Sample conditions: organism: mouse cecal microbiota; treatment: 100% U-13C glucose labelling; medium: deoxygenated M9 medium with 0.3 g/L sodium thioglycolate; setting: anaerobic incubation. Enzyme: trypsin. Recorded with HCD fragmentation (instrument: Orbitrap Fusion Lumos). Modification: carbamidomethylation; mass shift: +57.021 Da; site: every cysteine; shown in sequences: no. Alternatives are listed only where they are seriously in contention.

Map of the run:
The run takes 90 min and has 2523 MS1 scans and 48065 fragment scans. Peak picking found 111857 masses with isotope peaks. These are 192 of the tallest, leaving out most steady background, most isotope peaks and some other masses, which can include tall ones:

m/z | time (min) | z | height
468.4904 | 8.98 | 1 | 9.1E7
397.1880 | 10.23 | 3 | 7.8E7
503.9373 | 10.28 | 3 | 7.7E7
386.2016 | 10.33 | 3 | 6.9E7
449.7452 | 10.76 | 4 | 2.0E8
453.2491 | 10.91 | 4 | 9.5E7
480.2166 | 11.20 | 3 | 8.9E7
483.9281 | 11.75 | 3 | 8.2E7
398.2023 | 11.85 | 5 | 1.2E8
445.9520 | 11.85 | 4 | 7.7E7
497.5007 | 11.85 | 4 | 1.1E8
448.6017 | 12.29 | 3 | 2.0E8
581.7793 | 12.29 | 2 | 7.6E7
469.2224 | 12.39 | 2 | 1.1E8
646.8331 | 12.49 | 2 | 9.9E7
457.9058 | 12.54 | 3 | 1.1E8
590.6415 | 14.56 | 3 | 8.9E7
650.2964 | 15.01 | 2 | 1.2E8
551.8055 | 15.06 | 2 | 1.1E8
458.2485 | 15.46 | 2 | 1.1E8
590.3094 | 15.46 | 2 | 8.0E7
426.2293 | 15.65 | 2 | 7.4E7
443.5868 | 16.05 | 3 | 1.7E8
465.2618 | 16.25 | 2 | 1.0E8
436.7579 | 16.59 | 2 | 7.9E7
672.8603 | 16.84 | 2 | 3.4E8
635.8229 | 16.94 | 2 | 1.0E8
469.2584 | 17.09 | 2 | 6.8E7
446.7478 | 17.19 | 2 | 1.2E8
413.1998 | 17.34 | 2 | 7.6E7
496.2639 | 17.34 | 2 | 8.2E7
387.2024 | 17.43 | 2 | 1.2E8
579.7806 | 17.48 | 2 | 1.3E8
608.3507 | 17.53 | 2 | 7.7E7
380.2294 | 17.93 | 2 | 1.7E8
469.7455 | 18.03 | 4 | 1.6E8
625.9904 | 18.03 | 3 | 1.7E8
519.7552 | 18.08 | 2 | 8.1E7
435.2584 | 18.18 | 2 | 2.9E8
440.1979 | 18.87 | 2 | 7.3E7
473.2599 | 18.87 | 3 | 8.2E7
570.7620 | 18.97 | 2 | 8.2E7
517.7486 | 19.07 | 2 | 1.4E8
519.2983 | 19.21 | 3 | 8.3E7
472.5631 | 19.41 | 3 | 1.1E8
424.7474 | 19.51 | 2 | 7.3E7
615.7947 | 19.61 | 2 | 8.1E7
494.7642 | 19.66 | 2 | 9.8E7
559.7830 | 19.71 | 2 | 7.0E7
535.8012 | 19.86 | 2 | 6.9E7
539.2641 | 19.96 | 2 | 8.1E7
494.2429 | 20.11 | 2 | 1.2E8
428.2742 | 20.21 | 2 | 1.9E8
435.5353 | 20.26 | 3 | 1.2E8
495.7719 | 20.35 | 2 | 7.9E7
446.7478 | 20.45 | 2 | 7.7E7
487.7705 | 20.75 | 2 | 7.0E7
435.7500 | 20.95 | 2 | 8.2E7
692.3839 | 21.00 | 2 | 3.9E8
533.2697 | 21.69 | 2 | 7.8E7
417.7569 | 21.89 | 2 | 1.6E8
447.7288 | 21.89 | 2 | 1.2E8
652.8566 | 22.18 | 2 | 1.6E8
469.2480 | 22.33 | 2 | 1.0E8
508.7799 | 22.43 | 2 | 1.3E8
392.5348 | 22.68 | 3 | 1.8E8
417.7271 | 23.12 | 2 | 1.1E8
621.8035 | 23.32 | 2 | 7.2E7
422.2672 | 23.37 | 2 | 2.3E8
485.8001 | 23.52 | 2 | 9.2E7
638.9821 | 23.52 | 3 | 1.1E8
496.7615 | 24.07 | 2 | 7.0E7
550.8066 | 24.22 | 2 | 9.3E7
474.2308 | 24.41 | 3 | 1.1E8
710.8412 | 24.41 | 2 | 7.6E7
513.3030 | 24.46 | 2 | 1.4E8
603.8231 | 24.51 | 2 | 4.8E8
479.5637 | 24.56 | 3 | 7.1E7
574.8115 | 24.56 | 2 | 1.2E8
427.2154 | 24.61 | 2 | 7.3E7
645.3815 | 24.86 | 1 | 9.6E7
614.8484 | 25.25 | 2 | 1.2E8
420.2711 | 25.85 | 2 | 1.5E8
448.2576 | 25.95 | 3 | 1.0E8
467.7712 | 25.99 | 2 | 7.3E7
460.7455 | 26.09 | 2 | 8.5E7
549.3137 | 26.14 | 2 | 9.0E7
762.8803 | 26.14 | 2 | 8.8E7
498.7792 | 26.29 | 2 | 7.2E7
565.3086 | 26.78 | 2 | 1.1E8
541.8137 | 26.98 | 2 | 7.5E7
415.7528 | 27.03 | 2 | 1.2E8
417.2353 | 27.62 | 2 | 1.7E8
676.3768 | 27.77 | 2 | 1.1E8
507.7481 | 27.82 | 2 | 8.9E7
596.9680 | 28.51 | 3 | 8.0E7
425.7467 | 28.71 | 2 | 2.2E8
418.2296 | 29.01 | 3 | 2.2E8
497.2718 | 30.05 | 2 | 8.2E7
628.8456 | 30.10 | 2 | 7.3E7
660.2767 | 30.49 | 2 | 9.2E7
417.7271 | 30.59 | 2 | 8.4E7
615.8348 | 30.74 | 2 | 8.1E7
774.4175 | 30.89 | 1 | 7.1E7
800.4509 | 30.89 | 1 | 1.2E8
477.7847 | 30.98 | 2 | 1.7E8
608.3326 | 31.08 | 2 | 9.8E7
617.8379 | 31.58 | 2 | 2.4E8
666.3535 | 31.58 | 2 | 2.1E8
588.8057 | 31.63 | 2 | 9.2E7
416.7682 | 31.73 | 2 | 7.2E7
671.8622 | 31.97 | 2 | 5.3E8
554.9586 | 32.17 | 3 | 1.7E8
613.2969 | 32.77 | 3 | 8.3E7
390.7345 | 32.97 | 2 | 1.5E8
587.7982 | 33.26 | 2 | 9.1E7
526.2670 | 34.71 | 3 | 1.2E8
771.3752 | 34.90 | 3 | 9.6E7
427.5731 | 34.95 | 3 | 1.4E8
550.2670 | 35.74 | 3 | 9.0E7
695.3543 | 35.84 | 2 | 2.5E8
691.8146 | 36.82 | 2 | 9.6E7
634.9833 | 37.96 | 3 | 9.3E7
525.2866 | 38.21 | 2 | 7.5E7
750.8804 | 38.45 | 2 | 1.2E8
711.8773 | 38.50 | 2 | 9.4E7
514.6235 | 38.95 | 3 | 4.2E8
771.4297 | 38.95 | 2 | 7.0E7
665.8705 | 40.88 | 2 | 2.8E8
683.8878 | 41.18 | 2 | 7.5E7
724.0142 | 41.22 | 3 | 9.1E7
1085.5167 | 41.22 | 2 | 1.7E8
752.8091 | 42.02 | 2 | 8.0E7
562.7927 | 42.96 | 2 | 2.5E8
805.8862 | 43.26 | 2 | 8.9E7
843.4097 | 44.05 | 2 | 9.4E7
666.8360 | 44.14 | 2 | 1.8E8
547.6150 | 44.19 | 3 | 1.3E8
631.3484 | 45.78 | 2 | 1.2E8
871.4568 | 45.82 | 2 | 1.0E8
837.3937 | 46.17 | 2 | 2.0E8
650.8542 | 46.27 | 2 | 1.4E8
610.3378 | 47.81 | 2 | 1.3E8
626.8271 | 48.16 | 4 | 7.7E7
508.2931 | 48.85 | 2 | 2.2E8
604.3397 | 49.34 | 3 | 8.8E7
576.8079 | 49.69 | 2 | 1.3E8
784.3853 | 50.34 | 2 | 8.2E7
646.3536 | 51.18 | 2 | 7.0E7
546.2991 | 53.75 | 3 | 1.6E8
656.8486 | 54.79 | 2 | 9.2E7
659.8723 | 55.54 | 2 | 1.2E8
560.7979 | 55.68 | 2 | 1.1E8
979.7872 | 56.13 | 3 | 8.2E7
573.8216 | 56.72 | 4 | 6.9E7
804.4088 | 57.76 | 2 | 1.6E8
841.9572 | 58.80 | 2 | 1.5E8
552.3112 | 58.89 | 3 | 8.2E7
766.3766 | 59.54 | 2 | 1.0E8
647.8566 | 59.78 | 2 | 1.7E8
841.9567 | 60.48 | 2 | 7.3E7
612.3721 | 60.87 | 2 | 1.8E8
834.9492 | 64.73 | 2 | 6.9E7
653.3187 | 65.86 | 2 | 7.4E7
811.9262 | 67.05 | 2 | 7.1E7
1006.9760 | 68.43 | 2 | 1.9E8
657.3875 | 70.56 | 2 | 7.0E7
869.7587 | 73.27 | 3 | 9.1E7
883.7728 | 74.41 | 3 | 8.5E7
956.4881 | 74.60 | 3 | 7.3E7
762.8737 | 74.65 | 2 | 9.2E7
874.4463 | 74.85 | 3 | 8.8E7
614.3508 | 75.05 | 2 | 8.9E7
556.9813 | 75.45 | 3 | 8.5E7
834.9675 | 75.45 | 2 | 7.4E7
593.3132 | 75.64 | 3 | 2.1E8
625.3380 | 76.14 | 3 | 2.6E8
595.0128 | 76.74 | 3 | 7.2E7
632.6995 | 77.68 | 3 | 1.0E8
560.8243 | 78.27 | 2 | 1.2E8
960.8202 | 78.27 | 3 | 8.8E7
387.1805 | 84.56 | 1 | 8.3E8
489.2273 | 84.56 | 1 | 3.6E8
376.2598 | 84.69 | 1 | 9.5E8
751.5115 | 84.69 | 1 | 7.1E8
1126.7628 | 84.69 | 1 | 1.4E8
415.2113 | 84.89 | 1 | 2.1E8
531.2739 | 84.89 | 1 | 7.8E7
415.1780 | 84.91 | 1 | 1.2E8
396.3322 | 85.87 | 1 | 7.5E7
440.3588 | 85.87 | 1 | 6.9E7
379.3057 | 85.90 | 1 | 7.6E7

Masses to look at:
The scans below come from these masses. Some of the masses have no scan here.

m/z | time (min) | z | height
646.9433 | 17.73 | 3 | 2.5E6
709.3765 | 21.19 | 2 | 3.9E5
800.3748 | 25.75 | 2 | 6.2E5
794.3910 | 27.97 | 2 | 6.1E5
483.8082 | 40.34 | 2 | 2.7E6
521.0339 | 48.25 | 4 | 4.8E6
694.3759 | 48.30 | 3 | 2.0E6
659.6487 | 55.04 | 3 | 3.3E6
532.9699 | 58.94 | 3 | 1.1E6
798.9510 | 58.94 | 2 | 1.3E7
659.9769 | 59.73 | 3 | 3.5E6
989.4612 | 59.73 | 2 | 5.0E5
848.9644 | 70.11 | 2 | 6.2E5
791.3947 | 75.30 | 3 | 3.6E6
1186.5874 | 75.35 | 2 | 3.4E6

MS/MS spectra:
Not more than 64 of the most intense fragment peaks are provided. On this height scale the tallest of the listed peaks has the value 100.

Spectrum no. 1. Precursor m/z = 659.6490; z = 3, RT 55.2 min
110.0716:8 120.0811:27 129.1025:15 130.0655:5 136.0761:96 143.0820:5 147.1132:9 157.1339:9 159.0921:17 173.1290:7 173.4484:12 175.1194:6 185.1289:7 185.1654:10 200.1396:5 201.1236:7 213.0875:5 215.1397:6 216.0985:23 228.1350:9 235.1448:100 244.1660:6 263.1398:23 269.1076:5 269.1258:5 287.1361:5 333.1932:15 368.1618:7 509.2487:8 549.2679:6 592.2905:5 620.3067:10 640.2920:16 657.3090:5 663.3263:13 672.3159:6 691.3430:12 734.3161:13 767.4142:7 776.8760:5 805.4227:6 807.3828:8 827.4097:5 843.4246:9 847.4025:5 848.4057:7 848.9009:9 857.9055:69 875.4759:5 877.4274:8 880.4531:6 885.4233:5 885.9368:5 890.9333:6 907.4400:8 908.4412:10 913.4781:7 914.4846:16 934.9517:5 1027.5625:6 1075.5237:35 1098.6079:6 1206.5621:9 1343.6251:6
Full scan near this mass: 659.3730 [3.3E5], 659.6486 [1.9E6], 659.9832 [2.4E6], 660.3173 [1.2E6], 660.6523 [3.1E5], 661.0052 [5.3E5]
Candidates, best first:
* YVTNGVHMPTWAASEWK, 0.99
Fragment matches:
* 110.07 = H immonium
* 129.10 = y1-H2O+
* 136.08 = Y immonium
* 143.08 = int AA
* 147.11 = y1+
* 159.09 = W immonium
* 173.13 = int VT-CO
* 201.12 = int VT
* 216.10 = int TN
* 235.14 = a2+
* 263.14 = b2+
* 269.11 = int HM
* 333.19 = y2+
* 549.27 = y4+
* 620.31 = y5+
* 672.32 = y11++
* 691.34 = y6+
* 807.38 = y14++
* 848.90 = y15-H2O++
* 857.91 = y15++
* 877.43 = y7+
* 907.44 = y16++
* 1075.52 = y9+
* 1206.56 = y10+
* 1343.63 = y11+

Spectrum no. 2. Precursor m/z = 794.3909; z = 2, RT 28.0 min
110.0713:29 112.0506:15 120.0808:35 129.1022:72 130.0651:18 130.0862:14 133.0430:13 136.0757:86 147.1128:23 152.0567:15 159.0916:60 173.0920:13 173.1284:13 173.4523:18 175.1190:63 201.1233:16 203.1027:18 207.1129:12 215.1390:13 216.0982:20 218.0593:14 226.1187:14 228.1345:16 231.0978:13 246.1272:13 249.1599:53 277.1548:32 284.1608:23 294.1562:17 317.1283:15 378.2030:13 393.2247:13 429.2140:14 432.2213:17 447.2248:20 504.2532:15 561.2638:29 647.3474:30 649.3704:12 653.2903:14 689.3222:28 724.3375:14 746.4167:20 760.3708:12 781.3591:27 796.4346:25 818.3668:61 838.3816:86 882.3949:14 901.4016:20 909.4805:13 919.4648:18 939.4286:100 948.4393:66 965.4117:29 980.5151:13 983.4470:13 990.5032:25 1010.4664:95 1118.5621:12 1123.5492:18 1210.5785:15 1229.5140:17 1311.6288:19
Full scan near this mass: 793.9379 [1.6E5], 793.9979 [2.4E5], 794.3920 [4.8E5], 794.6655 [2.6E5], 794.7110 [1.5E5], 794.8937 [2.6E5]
Candidates, best first:
* LYTSLATGGGYSGQGR, 0.99
Fragment matches:
* 136.08 = Y immonium
* 175.12 = y1+
* 216.10 = int TGG
* 249.16 = a2+
* 277.15 = b2+
* 378.20 = b3+
* 447.22 = b4-H2O+
* 504.25 = y5+
* 724.34 = y7+
* 781.36 = y8+
* 838.38 = y9+
* 939.43 = y10+
* 1010.47 = y11+
* 1123.55 = y12+
* 1210.58 = y13+
* 1311.63 = y14+

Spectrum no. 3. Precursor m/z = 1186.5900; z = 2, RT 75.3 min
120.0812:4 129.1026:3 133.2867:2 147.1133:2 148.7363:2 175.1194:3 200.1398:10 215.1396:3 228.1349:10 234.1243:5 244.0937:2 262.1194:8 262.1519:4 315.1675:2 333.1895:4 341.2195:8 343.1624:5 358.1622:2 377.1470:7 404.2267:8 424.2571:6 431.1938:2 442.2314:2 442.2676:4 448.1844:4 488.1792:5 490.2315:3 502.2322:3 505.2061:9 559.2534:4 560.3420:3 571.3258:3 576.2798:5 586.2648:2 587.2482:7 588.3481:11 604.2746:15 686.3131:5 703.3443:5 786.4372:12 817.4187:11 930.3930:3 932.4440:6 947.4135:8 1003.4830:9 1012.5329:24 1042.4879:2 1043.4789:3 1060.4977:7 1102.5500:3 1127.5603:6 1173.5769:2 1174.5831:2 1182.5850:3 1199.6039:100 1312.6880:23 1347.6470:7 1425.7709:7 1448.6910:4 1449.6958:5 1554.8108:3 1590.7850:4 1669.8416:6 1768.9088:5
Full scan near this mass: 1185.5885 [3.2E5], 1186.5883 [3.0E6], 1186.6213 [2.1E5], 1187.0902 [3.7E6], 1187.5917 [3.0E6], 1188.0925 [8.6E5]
Candidates, best first:
* NFDAGVVDEIIPVADNDAIAASR, 0.99
Fragment matches:
* 120.08 = F immonium
* 175.12 = y1+
* 228.13 = int AGV
* 234.12 = a2+
* 244.09 = int DAG
* 262.12 = b2+
* 262.15 = y2+
* 333.19 = y3+
* 343.16 = int DAGV
* 358.16 = int DEI
* 377.15 = b3+
* 404.23 = y4+
* 448.18 = b4+
* 488.18 = b5-NH3+
* 505.21 = b5+
* 571.33 = y6-NH3+
* 576.28 = a6+
* 586.26 = b6-H2O+
* 587.25 = b6-NH3+
* 588.35 = y6+
* 604.27 = b6+
* 686.31 = b7-NH3+
* 703.34 = b7+
* 817.42 = y8+
* 930.39 = b9-NH3+
* 932.44 = y9+
* 947.41 = b9+
* 1003.48 = y10+
* 1042.49 = b10-H2O+
* 1043.48 = b10-NH3+
* 1060.50 = b10+
* 1102.55 = y11+
* 1173.58 = b11+
* 1174.58 = b11+ isotope
* 1182.59 = y12-NH3+
* 1199.60 = y12+
* 1312.69 = y13+
* 1425.77 = y14+
* 1554.81 = y15+
* 1669.84 = y16+
* 1768.91 = y17+

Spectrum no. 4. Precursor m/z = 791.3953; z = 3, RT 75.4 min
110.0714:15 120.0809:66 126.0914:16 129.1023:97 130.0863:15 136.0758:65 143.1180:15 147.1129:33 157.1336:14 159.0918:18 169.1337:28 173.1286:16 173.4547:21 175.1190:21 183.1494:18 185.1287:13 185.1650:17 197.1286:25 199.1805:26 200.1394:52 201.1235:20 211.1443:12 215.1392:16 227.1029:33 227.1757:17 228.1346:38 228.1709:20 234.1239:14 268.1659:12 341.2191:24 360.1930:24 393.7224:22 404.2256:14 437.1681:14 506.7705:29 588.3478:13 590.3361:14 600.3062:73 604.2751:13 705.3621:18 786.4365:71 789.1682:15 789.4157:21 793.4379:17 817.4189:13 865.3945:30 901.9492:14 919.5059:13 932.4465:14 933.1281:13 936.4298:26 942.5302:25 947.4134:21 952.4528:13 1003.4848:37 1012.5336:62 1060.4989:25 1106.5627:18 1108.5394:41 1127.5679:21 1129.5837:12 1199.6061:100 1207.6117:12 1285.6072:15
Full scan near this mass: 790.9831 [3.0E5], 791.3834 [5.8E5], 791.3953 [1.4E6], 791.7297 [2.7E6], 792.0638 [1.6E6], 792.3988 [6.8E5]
The same neutral mass as scan 3, in a different charge state and at about the same time. Recurring here: that scan's b10+, y1+, y4+, y6+, y8+, y9+, y10+ and y12+.
Candidates, best first:
* NFDAGVVDEIIPVADNDAIAASR, 0.99
Fragment matches:
* 120.08 = F immonium
* 175.12 = y1+
* 228.13 = int AGV
* 234.12 = a2+
* 268.17 = int PVA
* 404.23 = y4+
* 588.35 = y6+
* 600.31 = y12++
* 604.28 = b6+
* 817.42 = y8+
* 932.45 = y9+
* 947.41 = b9+
* 1003.48 = y10+
* 1060.50 = b10+
* 1199.61 = y12+

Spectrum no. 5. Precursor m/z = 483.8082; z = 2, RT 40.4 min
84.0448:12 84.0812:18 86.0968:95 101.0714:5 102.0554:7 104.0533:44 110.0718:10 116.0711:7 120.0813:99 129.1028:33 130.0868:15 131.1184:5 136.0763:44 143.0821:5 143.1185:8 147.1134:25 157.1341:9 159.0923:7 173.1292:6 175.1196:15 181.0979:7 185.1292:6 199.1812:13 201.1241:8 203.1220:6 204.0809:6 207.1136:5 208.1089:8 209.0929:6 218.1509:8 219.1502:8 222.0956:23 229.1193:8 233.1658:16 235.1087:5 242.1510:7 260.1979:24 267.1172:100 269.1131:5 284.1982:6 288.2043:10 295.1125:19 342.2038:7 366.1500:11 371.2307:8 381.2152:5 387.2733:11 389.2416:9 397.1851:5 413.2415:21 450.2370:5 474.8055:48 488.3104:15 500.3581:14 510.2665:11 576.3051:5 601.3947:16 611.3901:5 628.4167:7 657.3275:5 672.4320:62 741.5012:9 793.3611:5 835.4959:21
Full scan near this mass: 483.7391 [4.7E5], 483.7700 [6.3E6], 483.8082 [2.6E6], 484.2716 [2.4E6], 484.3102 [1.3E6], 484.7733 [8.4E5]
Candidates, best first:
* QPLQLVLR, 0.99
Fragment matches:
* 84.04 = Q-NH3 immonium
* 86.10 = L/I immonium
* 101.07 = a1+
* 175.12 = y1+
* 208.11 = b2-H2O+
* 209.09 = b2-NH3+
* 288.20 = y2+
* 387.27 = y3+
* 450.24 = b4-NH3+
* 474.81 = p-H2O++
* 500.36 = y4+
* 611.39 = y5-NH3+
* 628.42 = y5+
* 741.50 = y6+

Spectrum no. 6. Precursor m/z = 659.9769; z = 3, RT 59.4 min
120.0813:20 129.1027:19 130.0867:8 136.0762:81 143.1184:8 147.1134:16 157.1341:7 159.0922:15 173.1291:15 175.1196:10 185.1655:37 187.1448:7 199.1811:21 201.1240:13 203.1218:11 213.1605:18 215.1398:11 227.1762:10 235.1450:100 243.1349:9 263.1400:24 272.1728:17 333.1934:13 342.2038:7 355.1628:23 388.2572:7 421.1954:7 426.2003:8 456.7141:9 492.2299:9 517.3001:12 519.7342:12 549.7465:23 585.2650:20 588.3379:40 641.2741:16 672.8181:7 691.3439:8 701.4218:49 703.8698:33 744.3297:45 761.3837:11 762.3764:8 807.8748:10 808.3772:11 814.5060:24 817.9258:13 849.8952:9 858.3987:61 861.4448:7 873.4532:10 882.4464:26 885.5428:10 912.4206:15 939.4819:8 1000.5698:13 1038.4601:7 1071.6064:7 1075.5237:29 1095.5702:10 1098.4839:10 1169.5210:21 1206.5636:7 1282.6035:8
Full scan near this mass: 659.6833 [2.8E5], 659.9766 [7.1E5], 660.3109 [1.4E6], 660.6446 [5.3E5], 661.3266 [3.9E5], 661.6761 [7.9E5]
Compared with scan 1, this peptide measures about 0.98 Da heavier. The peaks in common include scan 1's b2+, y1+, y2+, y6+, y9+ and y10+. Shifted by that mass, divided by the ion's charge: scan 1's y14++ to 807.87, y15++ to 858.40.
Candidates, best first:
* YVTN(+0.98)GVHMPTWAASEWK, 0.80
Fragment matches:
* 129.10 = y1-H2O+
* 130.09 = y1-NH3+
* 136.08 = Y immonium
* 147.11 = y1+
* 159.09 = W immonium
* 235.15 = a2+
* 263.14 = b2+
* 333.19 = y2+
* 691.34 = y6+
* 807.87 = y14++
* 808.38 = y14++ isotope
* 858.40 = y15++
* 1075.52 = y9+
* 1206.56 = y10+

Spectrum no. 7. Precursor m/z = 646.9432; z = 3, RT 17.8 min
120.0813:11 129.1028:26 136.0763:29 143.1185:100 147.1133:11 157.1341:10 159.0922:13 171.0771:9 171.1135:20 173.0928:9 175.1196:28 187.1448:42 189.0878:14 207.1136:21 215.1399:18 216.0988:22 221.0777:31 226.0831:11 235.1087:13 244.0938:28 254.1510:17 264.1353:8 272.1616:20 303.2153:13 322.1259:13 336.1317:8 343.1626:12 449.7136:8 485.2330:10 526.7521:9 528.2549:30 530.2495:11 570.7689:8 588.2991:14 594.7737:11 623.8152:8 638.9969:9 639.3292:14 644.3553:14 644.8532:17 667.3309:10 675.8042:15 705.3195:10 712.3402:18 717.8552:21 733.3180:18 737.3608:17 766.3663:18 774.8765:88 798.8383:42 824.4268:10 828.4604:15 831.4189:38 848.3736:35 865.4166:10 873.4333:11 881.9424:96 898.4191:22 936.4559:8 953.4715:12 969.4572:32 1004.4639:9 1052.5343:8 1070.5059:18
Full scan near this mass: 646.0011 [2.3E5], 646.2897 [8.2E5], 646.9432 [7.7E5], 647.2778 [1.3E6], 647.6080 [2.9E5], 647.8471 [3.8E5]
Candidates, best first:
* NEVMDMEEQKEDNTAR, 0.90
Fragment matches:
* 175.12 = y1+
* 216.10 = a2+
* 226.08 = b2-H2O+
* 244.09 = b2+
* 343.16 = b3+
* 675.80 = y11++
* 705.32 = y6+
* 733.32 = y12++
* 798.84 = y13++
* 848.37 = y14++

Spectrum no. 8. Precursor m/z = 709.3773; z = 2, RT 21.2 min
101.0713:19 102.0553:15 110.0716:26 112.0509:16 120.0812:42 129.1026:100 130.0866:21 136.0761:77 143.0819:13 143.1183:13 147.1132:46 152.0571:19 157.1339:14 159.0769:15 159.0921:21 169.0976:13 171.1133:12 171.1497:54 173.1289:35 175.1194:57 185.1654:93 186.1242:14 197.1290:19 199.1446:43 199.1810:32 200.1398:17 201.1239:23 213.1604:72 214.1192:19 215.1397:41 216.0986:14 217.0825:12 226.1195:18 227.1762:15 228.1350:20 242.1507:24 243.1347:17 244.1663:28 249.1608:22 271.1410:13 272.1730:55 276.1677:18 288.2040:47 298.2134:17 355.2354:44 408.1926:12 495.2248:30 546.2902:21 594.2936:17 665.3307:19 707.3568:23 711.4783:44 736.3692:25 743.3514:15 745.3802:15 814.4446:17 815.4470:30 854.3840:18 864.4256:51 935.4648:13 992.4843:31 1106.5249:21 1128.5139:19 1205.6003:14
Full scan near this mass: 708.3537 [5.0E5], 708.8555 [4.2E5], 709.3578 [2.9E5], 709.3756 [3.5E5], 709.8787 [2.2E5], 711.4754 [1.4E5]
Candidates, best first:
* LVVNGAGAAAVSCTK, 0.99
Fragment matches:
* 129.10 = y1-H2O+
* 130.09 = y1-NH3+
* 147.11 = y1+
* 185.17 = a2+
* 213.16 = b2+
* 214.12 = int AAA
* 242.15 = int AAV
* 271.14 = int VNG
* 408.19 = y3+
* 495.22 = y4+
* 594.29 = y5+
* 665.33 = y6+
* 736.37 = y7+
* 864.43 = y9+
* 935.46 = y10+
* 992.48 = y11+
* 1106.52 = y12+
* 1205.60 = y13+

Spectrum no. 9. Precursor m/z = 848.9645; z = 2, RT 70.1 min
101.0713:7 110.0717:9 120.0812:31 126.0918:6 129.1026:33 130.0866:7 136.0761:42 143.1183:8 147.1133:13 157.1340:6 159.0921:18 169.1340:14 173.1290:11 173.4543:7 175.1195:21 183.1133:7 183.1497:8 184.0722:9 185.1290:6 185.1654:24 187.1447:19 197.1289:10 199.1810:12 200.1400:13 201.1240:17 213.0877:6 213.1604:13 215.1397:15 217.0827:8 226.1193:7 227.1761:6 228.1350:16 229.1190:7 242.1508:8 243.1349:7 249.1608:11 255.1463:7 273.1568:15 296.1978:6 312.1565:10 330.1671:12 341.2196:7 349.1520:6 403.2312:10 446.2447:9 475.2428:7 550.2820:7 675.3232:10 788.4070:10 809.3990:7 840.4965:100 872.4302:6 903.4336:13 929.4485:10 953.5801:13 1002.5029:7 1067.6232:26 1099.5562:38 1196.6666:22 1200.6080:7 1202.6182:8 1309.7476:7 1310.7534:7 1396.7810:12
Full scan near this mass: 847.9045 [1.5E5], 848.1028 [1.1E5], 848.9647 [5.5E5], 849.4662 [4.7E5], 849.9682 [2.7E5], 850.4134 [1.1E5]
Candidates, best first:
* GSGVSLENIPLNIVER, 0.99
Fragment matches:
* 175.12 = y1+
* 184.07 = b3-H2O+
* 312.16 = int SLE-H2O
* 330.17 = int SLE
* 341.22 = int LNI
* 403.23 = y3+
* 840.50 = y7+
* 953.58 = y8+
* 1067.62 = y9+
* 1196.67 = y10+
* 1309.75 = y11+
* 1310.75 = y11+ isotope
* 1396.78 = y12+

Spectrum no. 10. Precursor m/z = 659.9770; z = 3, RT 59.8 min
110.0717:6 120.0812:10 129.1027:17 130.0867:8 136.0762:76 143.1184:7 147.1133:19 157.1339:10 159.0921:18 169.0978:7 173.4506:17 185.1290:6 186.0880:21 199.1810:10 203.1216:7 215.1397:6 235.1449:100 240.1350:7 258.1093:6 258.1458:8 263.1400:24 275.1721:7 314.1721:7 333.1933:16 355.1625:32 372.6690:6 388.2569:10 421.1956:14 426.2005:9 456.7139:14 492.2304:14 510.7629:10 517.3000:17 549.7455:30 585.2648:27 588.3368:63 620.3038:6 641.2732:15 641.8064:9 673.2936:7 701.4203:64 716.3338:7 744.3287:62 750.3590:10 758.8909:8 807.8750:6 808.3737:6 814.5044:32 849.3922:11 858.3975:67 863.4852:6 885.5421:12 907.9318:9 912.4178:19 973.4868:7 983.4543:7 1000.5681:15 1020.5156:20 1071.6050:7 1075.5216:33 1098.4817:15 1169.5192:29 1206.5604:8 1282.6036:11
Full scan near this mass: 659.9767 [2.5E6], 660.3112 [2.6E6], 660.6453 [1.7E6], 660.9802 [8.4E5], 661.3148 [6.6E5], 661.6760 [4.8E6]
Against scan 1, this peptide measures about 0.98 Da heavier. Shared peaks include that scan's b2+, y1+, y2+, y5+, y9+ and y10+. Shifted by that mass, divided by the ion's charge: scan 1's y14++ to 807.88, y15++ to 858.40, y16++ to 907.93.
Candidates, best first:
* YVTN(+0.98)GVHMPTWAASEWK, 0.98
Fragment matches:
* 110.07 = H immonium
* 129.10 = y1-H2O+
* 130.09 = y1-NH3+
* 136.08 = Y immonium
* 147.11 = y1+
* 159.09 = W immonium
* 235.14 = a2+
* 263.14 = b2+
* 333.19 = y2+
* 620.30 = y5+
* 750.36 = y13++
* 807.88 = y14++
* 808.37 = y14++ isotope
* 849.39 = y15-H2O++
* 858.40 = y15++
* 907.93 = y16++
* 1075.52 = y9+
* 1206.56 = y10+

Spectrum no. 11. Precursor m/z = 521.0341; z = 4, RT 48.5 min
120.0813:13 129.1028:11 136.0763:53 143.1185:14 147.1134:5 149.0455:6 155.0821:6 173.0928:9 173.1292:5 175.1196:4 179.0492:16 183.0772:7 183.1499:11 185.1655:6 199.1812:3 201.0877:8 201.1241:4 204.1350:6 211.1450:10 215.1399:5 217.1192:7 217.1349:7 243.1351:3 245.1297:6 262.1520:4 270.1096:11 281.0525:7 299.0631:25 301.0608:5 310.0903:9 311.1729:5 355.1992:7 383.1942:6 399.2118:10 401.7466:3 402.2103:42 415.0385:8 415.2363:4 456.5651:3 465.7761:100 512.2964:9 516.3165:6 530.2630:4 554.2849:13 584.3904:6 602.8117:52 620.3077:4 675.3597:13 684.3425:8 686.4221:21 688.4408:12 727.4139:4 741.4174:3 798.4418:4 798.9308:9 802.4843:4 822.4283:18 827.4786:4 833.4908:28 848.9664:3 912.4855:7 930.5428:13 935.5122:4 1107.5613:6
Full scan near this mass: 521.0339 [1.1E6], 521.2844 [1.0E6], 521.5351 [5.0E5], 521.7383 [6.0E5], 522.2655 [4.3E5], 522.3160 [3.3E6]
Candidates, best first:
* GINTVDSFDIHGQIPALRK, 0.90
Fragment matches:
* 120.08 = F immonium
* 129.10 = y1-H2O+
* 143.12 = a2+
* 147.11 = y1+
* 584.39 = y5+
* 741.42 = y13++
* 798.93 = y14++

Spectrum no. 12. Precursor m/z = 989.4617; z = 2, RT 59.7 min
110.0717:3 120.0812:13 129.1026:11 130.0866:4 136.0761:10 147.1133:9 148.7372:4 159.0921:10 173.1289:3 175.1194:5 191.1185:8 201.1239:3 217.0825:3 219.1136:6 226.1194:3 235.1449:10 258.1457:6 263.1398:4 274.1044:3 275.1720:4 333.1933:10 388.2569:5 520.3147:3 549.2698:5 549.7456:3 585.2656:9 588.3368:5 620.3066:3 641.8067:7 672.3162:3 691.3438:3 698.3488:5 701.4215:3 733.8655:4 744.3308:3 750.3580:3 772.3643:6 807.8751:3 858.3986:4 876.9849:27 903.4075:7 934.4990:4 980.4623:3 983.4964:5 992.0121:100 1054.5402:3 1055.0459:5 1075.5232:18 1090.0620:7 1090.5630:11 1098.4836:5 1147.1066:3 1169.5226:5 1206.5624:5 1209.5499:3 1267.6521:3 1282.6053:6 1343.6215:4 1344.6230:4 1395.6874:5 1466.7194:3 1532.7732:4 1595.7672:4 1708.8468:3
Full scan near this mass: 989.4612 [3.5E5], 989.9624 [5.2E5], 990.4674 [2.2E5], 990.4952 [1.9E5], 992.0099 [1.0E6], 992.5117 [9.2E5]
Same neutral mass as scan 10, in a different charge state and at about the same time. The peaks in common include scan 10's y1+, y2+, y5+, y9+, y10+, y13++, y14++ and y15++.
Candidates, best first:
* YVTN(+0.98)GVHMPTWAASEWK, 0.98
Fragment matches:
* 110.07 = H immonium
* 129.10 = y1-H2O+
* 130.09 = y1-NH3+
* 136.08 = Y immonium
* 147.11 = y1+
* 159.09 = W immonium
* 235.14 = a2+
* 263.14 = b2+
* 274.10 = int TN(+0.98)G
* 333.19 = y2+
* 549.27 = y4+
* 620.31 = y5+
* 672.32 = y11++
* 691.34 = y6+
* 750.36 = y13++
* 772.36 = b7+
* 807.88 = y14++
* 858.40 = y15++
* 903.41 = b8+
* 980.46 = p-H2O++
* 1075.52 = y9+
* 1206.56 = y10+
* 1343.62 = y11+
* 1344.62 = y11+ isotope

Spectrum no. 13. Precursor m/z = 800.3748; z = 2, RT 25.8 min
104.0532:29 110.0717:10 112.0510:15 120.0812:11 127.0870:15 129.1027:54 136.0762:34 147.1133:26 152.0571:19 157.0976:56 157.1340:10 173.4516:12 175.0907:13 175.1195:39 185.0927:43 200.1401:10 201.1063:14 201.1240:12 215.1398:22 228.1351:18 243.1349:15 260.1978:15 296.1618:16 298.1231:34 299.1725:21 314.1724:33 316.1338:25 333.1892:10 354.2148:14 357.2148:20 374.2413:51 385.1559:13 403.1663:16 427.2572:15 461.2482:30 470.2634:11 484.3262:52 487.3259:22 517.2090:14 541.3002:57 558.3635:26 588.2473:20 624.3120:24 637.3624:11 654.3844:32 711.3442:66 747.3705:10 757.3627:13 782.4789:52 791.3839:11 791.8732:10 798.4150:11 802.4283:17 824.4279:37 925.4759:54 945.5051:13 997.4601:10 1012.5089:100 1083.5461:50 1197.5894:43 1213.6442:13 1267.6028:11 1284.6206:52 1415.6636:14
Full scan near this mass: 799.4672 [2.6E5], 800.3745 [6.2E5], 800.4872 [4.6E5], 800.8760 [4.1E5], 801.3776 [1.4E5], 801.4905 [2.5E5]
Candidates, best first:
* SPMSNASTLSYGASAR, 0.99
Fragment matches:
* 104.05 = M immonium
* 136.08 = Y immonium
* 157.10 = a2+
* 175.12 = y1+
* 185.09 = b2+
* 201.12 = int LS
* 215.14 = int TL
* 298.12 = b3-H2O+
* 316.13 = b3+
* 333.19 = y3+
* 385.16 = b4-H2O+
* 403.17 = b4+
* 461.25 = y5+
* 517.21 = b5+
* 588.25 = b6+
* 624.31 = y6+
* 711.34 = y7+
* 824.43 = y8+
* 925.48 = y9+
* 1012.51 = y10+
* 1083.55 = y11+
* 1197.59 = y12+
* 1267.60 = y13-NH3+
* 1284.62 = y13+
* 1415.66 = y14+

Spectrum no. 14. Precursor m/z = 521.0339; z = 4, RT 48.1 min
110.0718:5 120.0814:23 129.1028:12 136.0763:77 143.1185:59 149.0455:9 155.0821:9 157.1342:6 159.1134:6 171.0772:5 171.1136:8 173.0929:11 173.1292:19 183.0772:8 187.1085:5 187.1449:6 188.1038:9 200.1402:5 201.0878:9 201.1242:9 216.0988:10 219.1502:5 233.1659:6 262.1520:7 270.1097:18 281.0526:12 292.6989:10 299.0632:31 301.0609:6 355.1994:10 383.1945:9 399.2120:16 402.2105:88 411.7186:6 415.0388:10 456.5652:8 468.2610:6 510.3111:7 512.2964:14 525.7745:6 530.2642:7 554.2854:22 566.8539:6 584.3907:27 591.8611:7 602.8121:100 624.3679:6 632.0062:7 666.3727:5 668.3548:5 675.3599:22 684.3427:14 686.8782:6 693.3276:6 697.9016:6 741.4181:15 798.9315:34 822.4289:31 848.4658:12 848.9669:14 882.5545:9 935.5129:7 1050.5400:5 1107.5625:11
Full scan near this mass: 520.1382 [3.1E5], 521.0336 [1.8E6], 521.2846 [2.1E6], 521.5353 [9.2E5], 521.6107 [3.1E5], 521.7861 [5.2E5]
Same precursor as scan 11 and at about the same time. Recurring here: scan 11's y5+, y13++ and y14++.
Candidates, best first:
* GINTVDSFDIHGQIPALRK, 0.99
Fragment matches:
* 110.07 = H immonium
* 120.08 = F immonium
* 129.10 = y1-H2O+
* 143.12 = a2+
* 171.11 = b2+
* 200.14 = y3-NH3++
* 233.17 = y6+++
* 292.70 = y5++
* 510.31 = y9++
* 566.85 = y10++
* 584.39 = y5+
* 624.37 = y11++
* 697.90 = y12++
* 741.42 = y13++
* 798.93 = y14++
* 848.47 = y15++
* 848.97 = y15++ isotope
* 882.55 = y8+

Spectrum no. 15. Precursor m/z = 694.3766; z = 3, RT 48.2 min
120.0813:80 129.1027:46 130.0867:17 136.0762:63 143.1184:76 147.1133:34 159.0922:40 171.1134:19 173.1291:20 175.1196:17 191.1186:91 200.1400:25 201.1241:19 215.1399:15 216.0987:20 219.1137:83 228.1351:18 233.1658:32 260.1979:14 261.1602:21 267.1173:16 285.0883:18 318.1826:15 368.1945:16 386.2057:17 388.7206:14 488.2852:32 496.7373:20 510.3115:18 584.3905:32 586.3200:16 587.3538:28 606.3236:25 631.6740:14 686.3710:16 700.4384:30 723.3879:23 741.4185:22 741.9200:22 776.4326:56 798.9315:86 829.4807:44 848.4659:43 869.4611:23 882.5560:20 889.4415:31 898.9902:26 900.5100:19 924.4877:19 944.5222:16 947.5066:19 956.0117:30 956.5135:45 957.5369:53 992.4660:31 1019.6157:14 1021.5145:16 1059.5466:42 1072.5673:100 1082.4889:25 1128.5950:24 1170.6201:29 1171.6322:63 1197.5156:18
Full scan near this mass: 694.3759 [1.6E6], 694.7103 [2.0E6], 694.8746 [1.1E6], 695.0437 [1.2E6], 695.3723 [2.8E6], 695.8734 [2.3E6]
Same neutral mass as scan 11, in a different charge state and at about the same time. Recurring here: that scan's y1+, y5+, y13++ and y14++.
Candidates, best first:
* GINTVDSFDIHGQIPALRK, 0.99
Fragment matches:
* 120.08 = F immonium
* 129.10 = y1-H2O+
* 130.09 = y1-NH3+
* 143.12 = a2+
* 147.11 = y1+
* 171.11 = b2+
* 200.14 = y3-NH3++
* 368.19 = b4-H2O+
* 386.21 = b4+
* 510.31 = y9++
* 584.39 = y5+
* 741.42 = y13++
* 741.92 = y13++ isotope
* 798.93 = y14++
* 848.47 = y15++
* 882.56 = y8+
* 898.99 = y16++
* 947.51 = y17-NH3++
* 956.01 = y17++
* 956.51 = y17++ isotope
* 1019.62 = y9+

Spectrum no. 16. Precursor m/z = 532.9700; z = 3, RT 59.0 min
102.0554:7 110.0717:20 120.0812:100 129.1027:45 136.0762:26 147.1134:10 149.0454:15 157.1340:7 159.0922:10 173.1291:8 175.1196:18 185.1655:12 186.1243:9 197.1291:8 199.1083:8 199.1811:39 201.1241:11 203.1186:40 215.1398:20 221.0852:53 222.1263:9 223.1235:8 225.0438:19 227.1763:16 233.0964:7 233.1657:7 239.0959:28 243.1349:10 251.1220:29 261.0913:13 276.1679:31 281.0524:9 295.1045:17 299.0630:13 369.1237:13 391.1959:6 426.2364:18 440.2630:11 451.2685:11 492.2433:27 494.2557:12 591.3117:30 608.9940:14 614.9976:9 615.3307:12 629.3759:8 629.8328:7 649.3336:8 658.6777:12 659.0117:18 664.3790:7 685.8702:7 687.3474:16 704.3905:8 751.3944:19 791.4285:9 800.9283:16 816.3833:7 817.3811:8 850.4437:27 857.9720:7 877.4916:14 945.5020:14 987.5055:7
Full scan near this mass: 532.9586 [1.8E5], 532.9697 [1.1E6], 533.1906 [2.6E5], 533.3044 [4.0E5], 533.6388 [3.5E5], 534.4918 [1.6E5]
Candidates, best first:
* ILPTLNPGSIVTDTR, 0.99
Fragment matches:
* 175.12 = y1+
* 199.18 = a2+
* 227.18 = b2+
* 276.17 = y2+
* 391.20 = y3+
* 492.24 = y4+
* 591.31 = y5+
* 685.87 = y13++
* 704.39 = y6+
* 791.43 = y7+
* 945.50 = y9+

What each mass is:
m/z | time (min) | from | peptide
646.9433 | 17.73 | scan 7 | NEVMDMEEQKEDNTAR
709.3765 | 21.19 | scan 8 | LVVNGAGAAAVSCTK
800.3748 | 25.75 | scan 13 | SPMSNASTLSYGASAR
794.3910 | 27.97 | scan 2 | LYTSLATGGGYSGQGR
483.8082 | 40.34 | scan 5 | QPLQLVLR
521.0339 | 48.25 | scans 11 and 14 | GINTVDSFDIHGQIPALRK
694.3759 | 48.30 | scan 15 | GINTVDSFDIHGQIPALRK
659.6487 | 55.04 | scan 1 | YVTNGVHMPTWAASEWK
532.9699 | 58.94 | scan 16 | ILPTLNPGSIVTDTR
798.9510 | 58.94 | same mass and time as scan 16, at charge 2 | ILPTLNPGSIVTDTR
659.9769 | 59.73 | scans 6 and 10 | YVTN(+0.98)GVHMPTWAASEWK
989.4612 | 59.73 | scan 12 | YVTN(+0.98)GVHMPTWAASEWK
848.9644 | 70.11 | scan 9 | GSGVSLENIPLNIVER
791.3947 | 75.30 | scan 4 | NFDAGVVDEIIPVADNDAIAASR
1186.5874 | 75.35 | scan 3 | NFDAGVVDEIIPVADNDAIAASR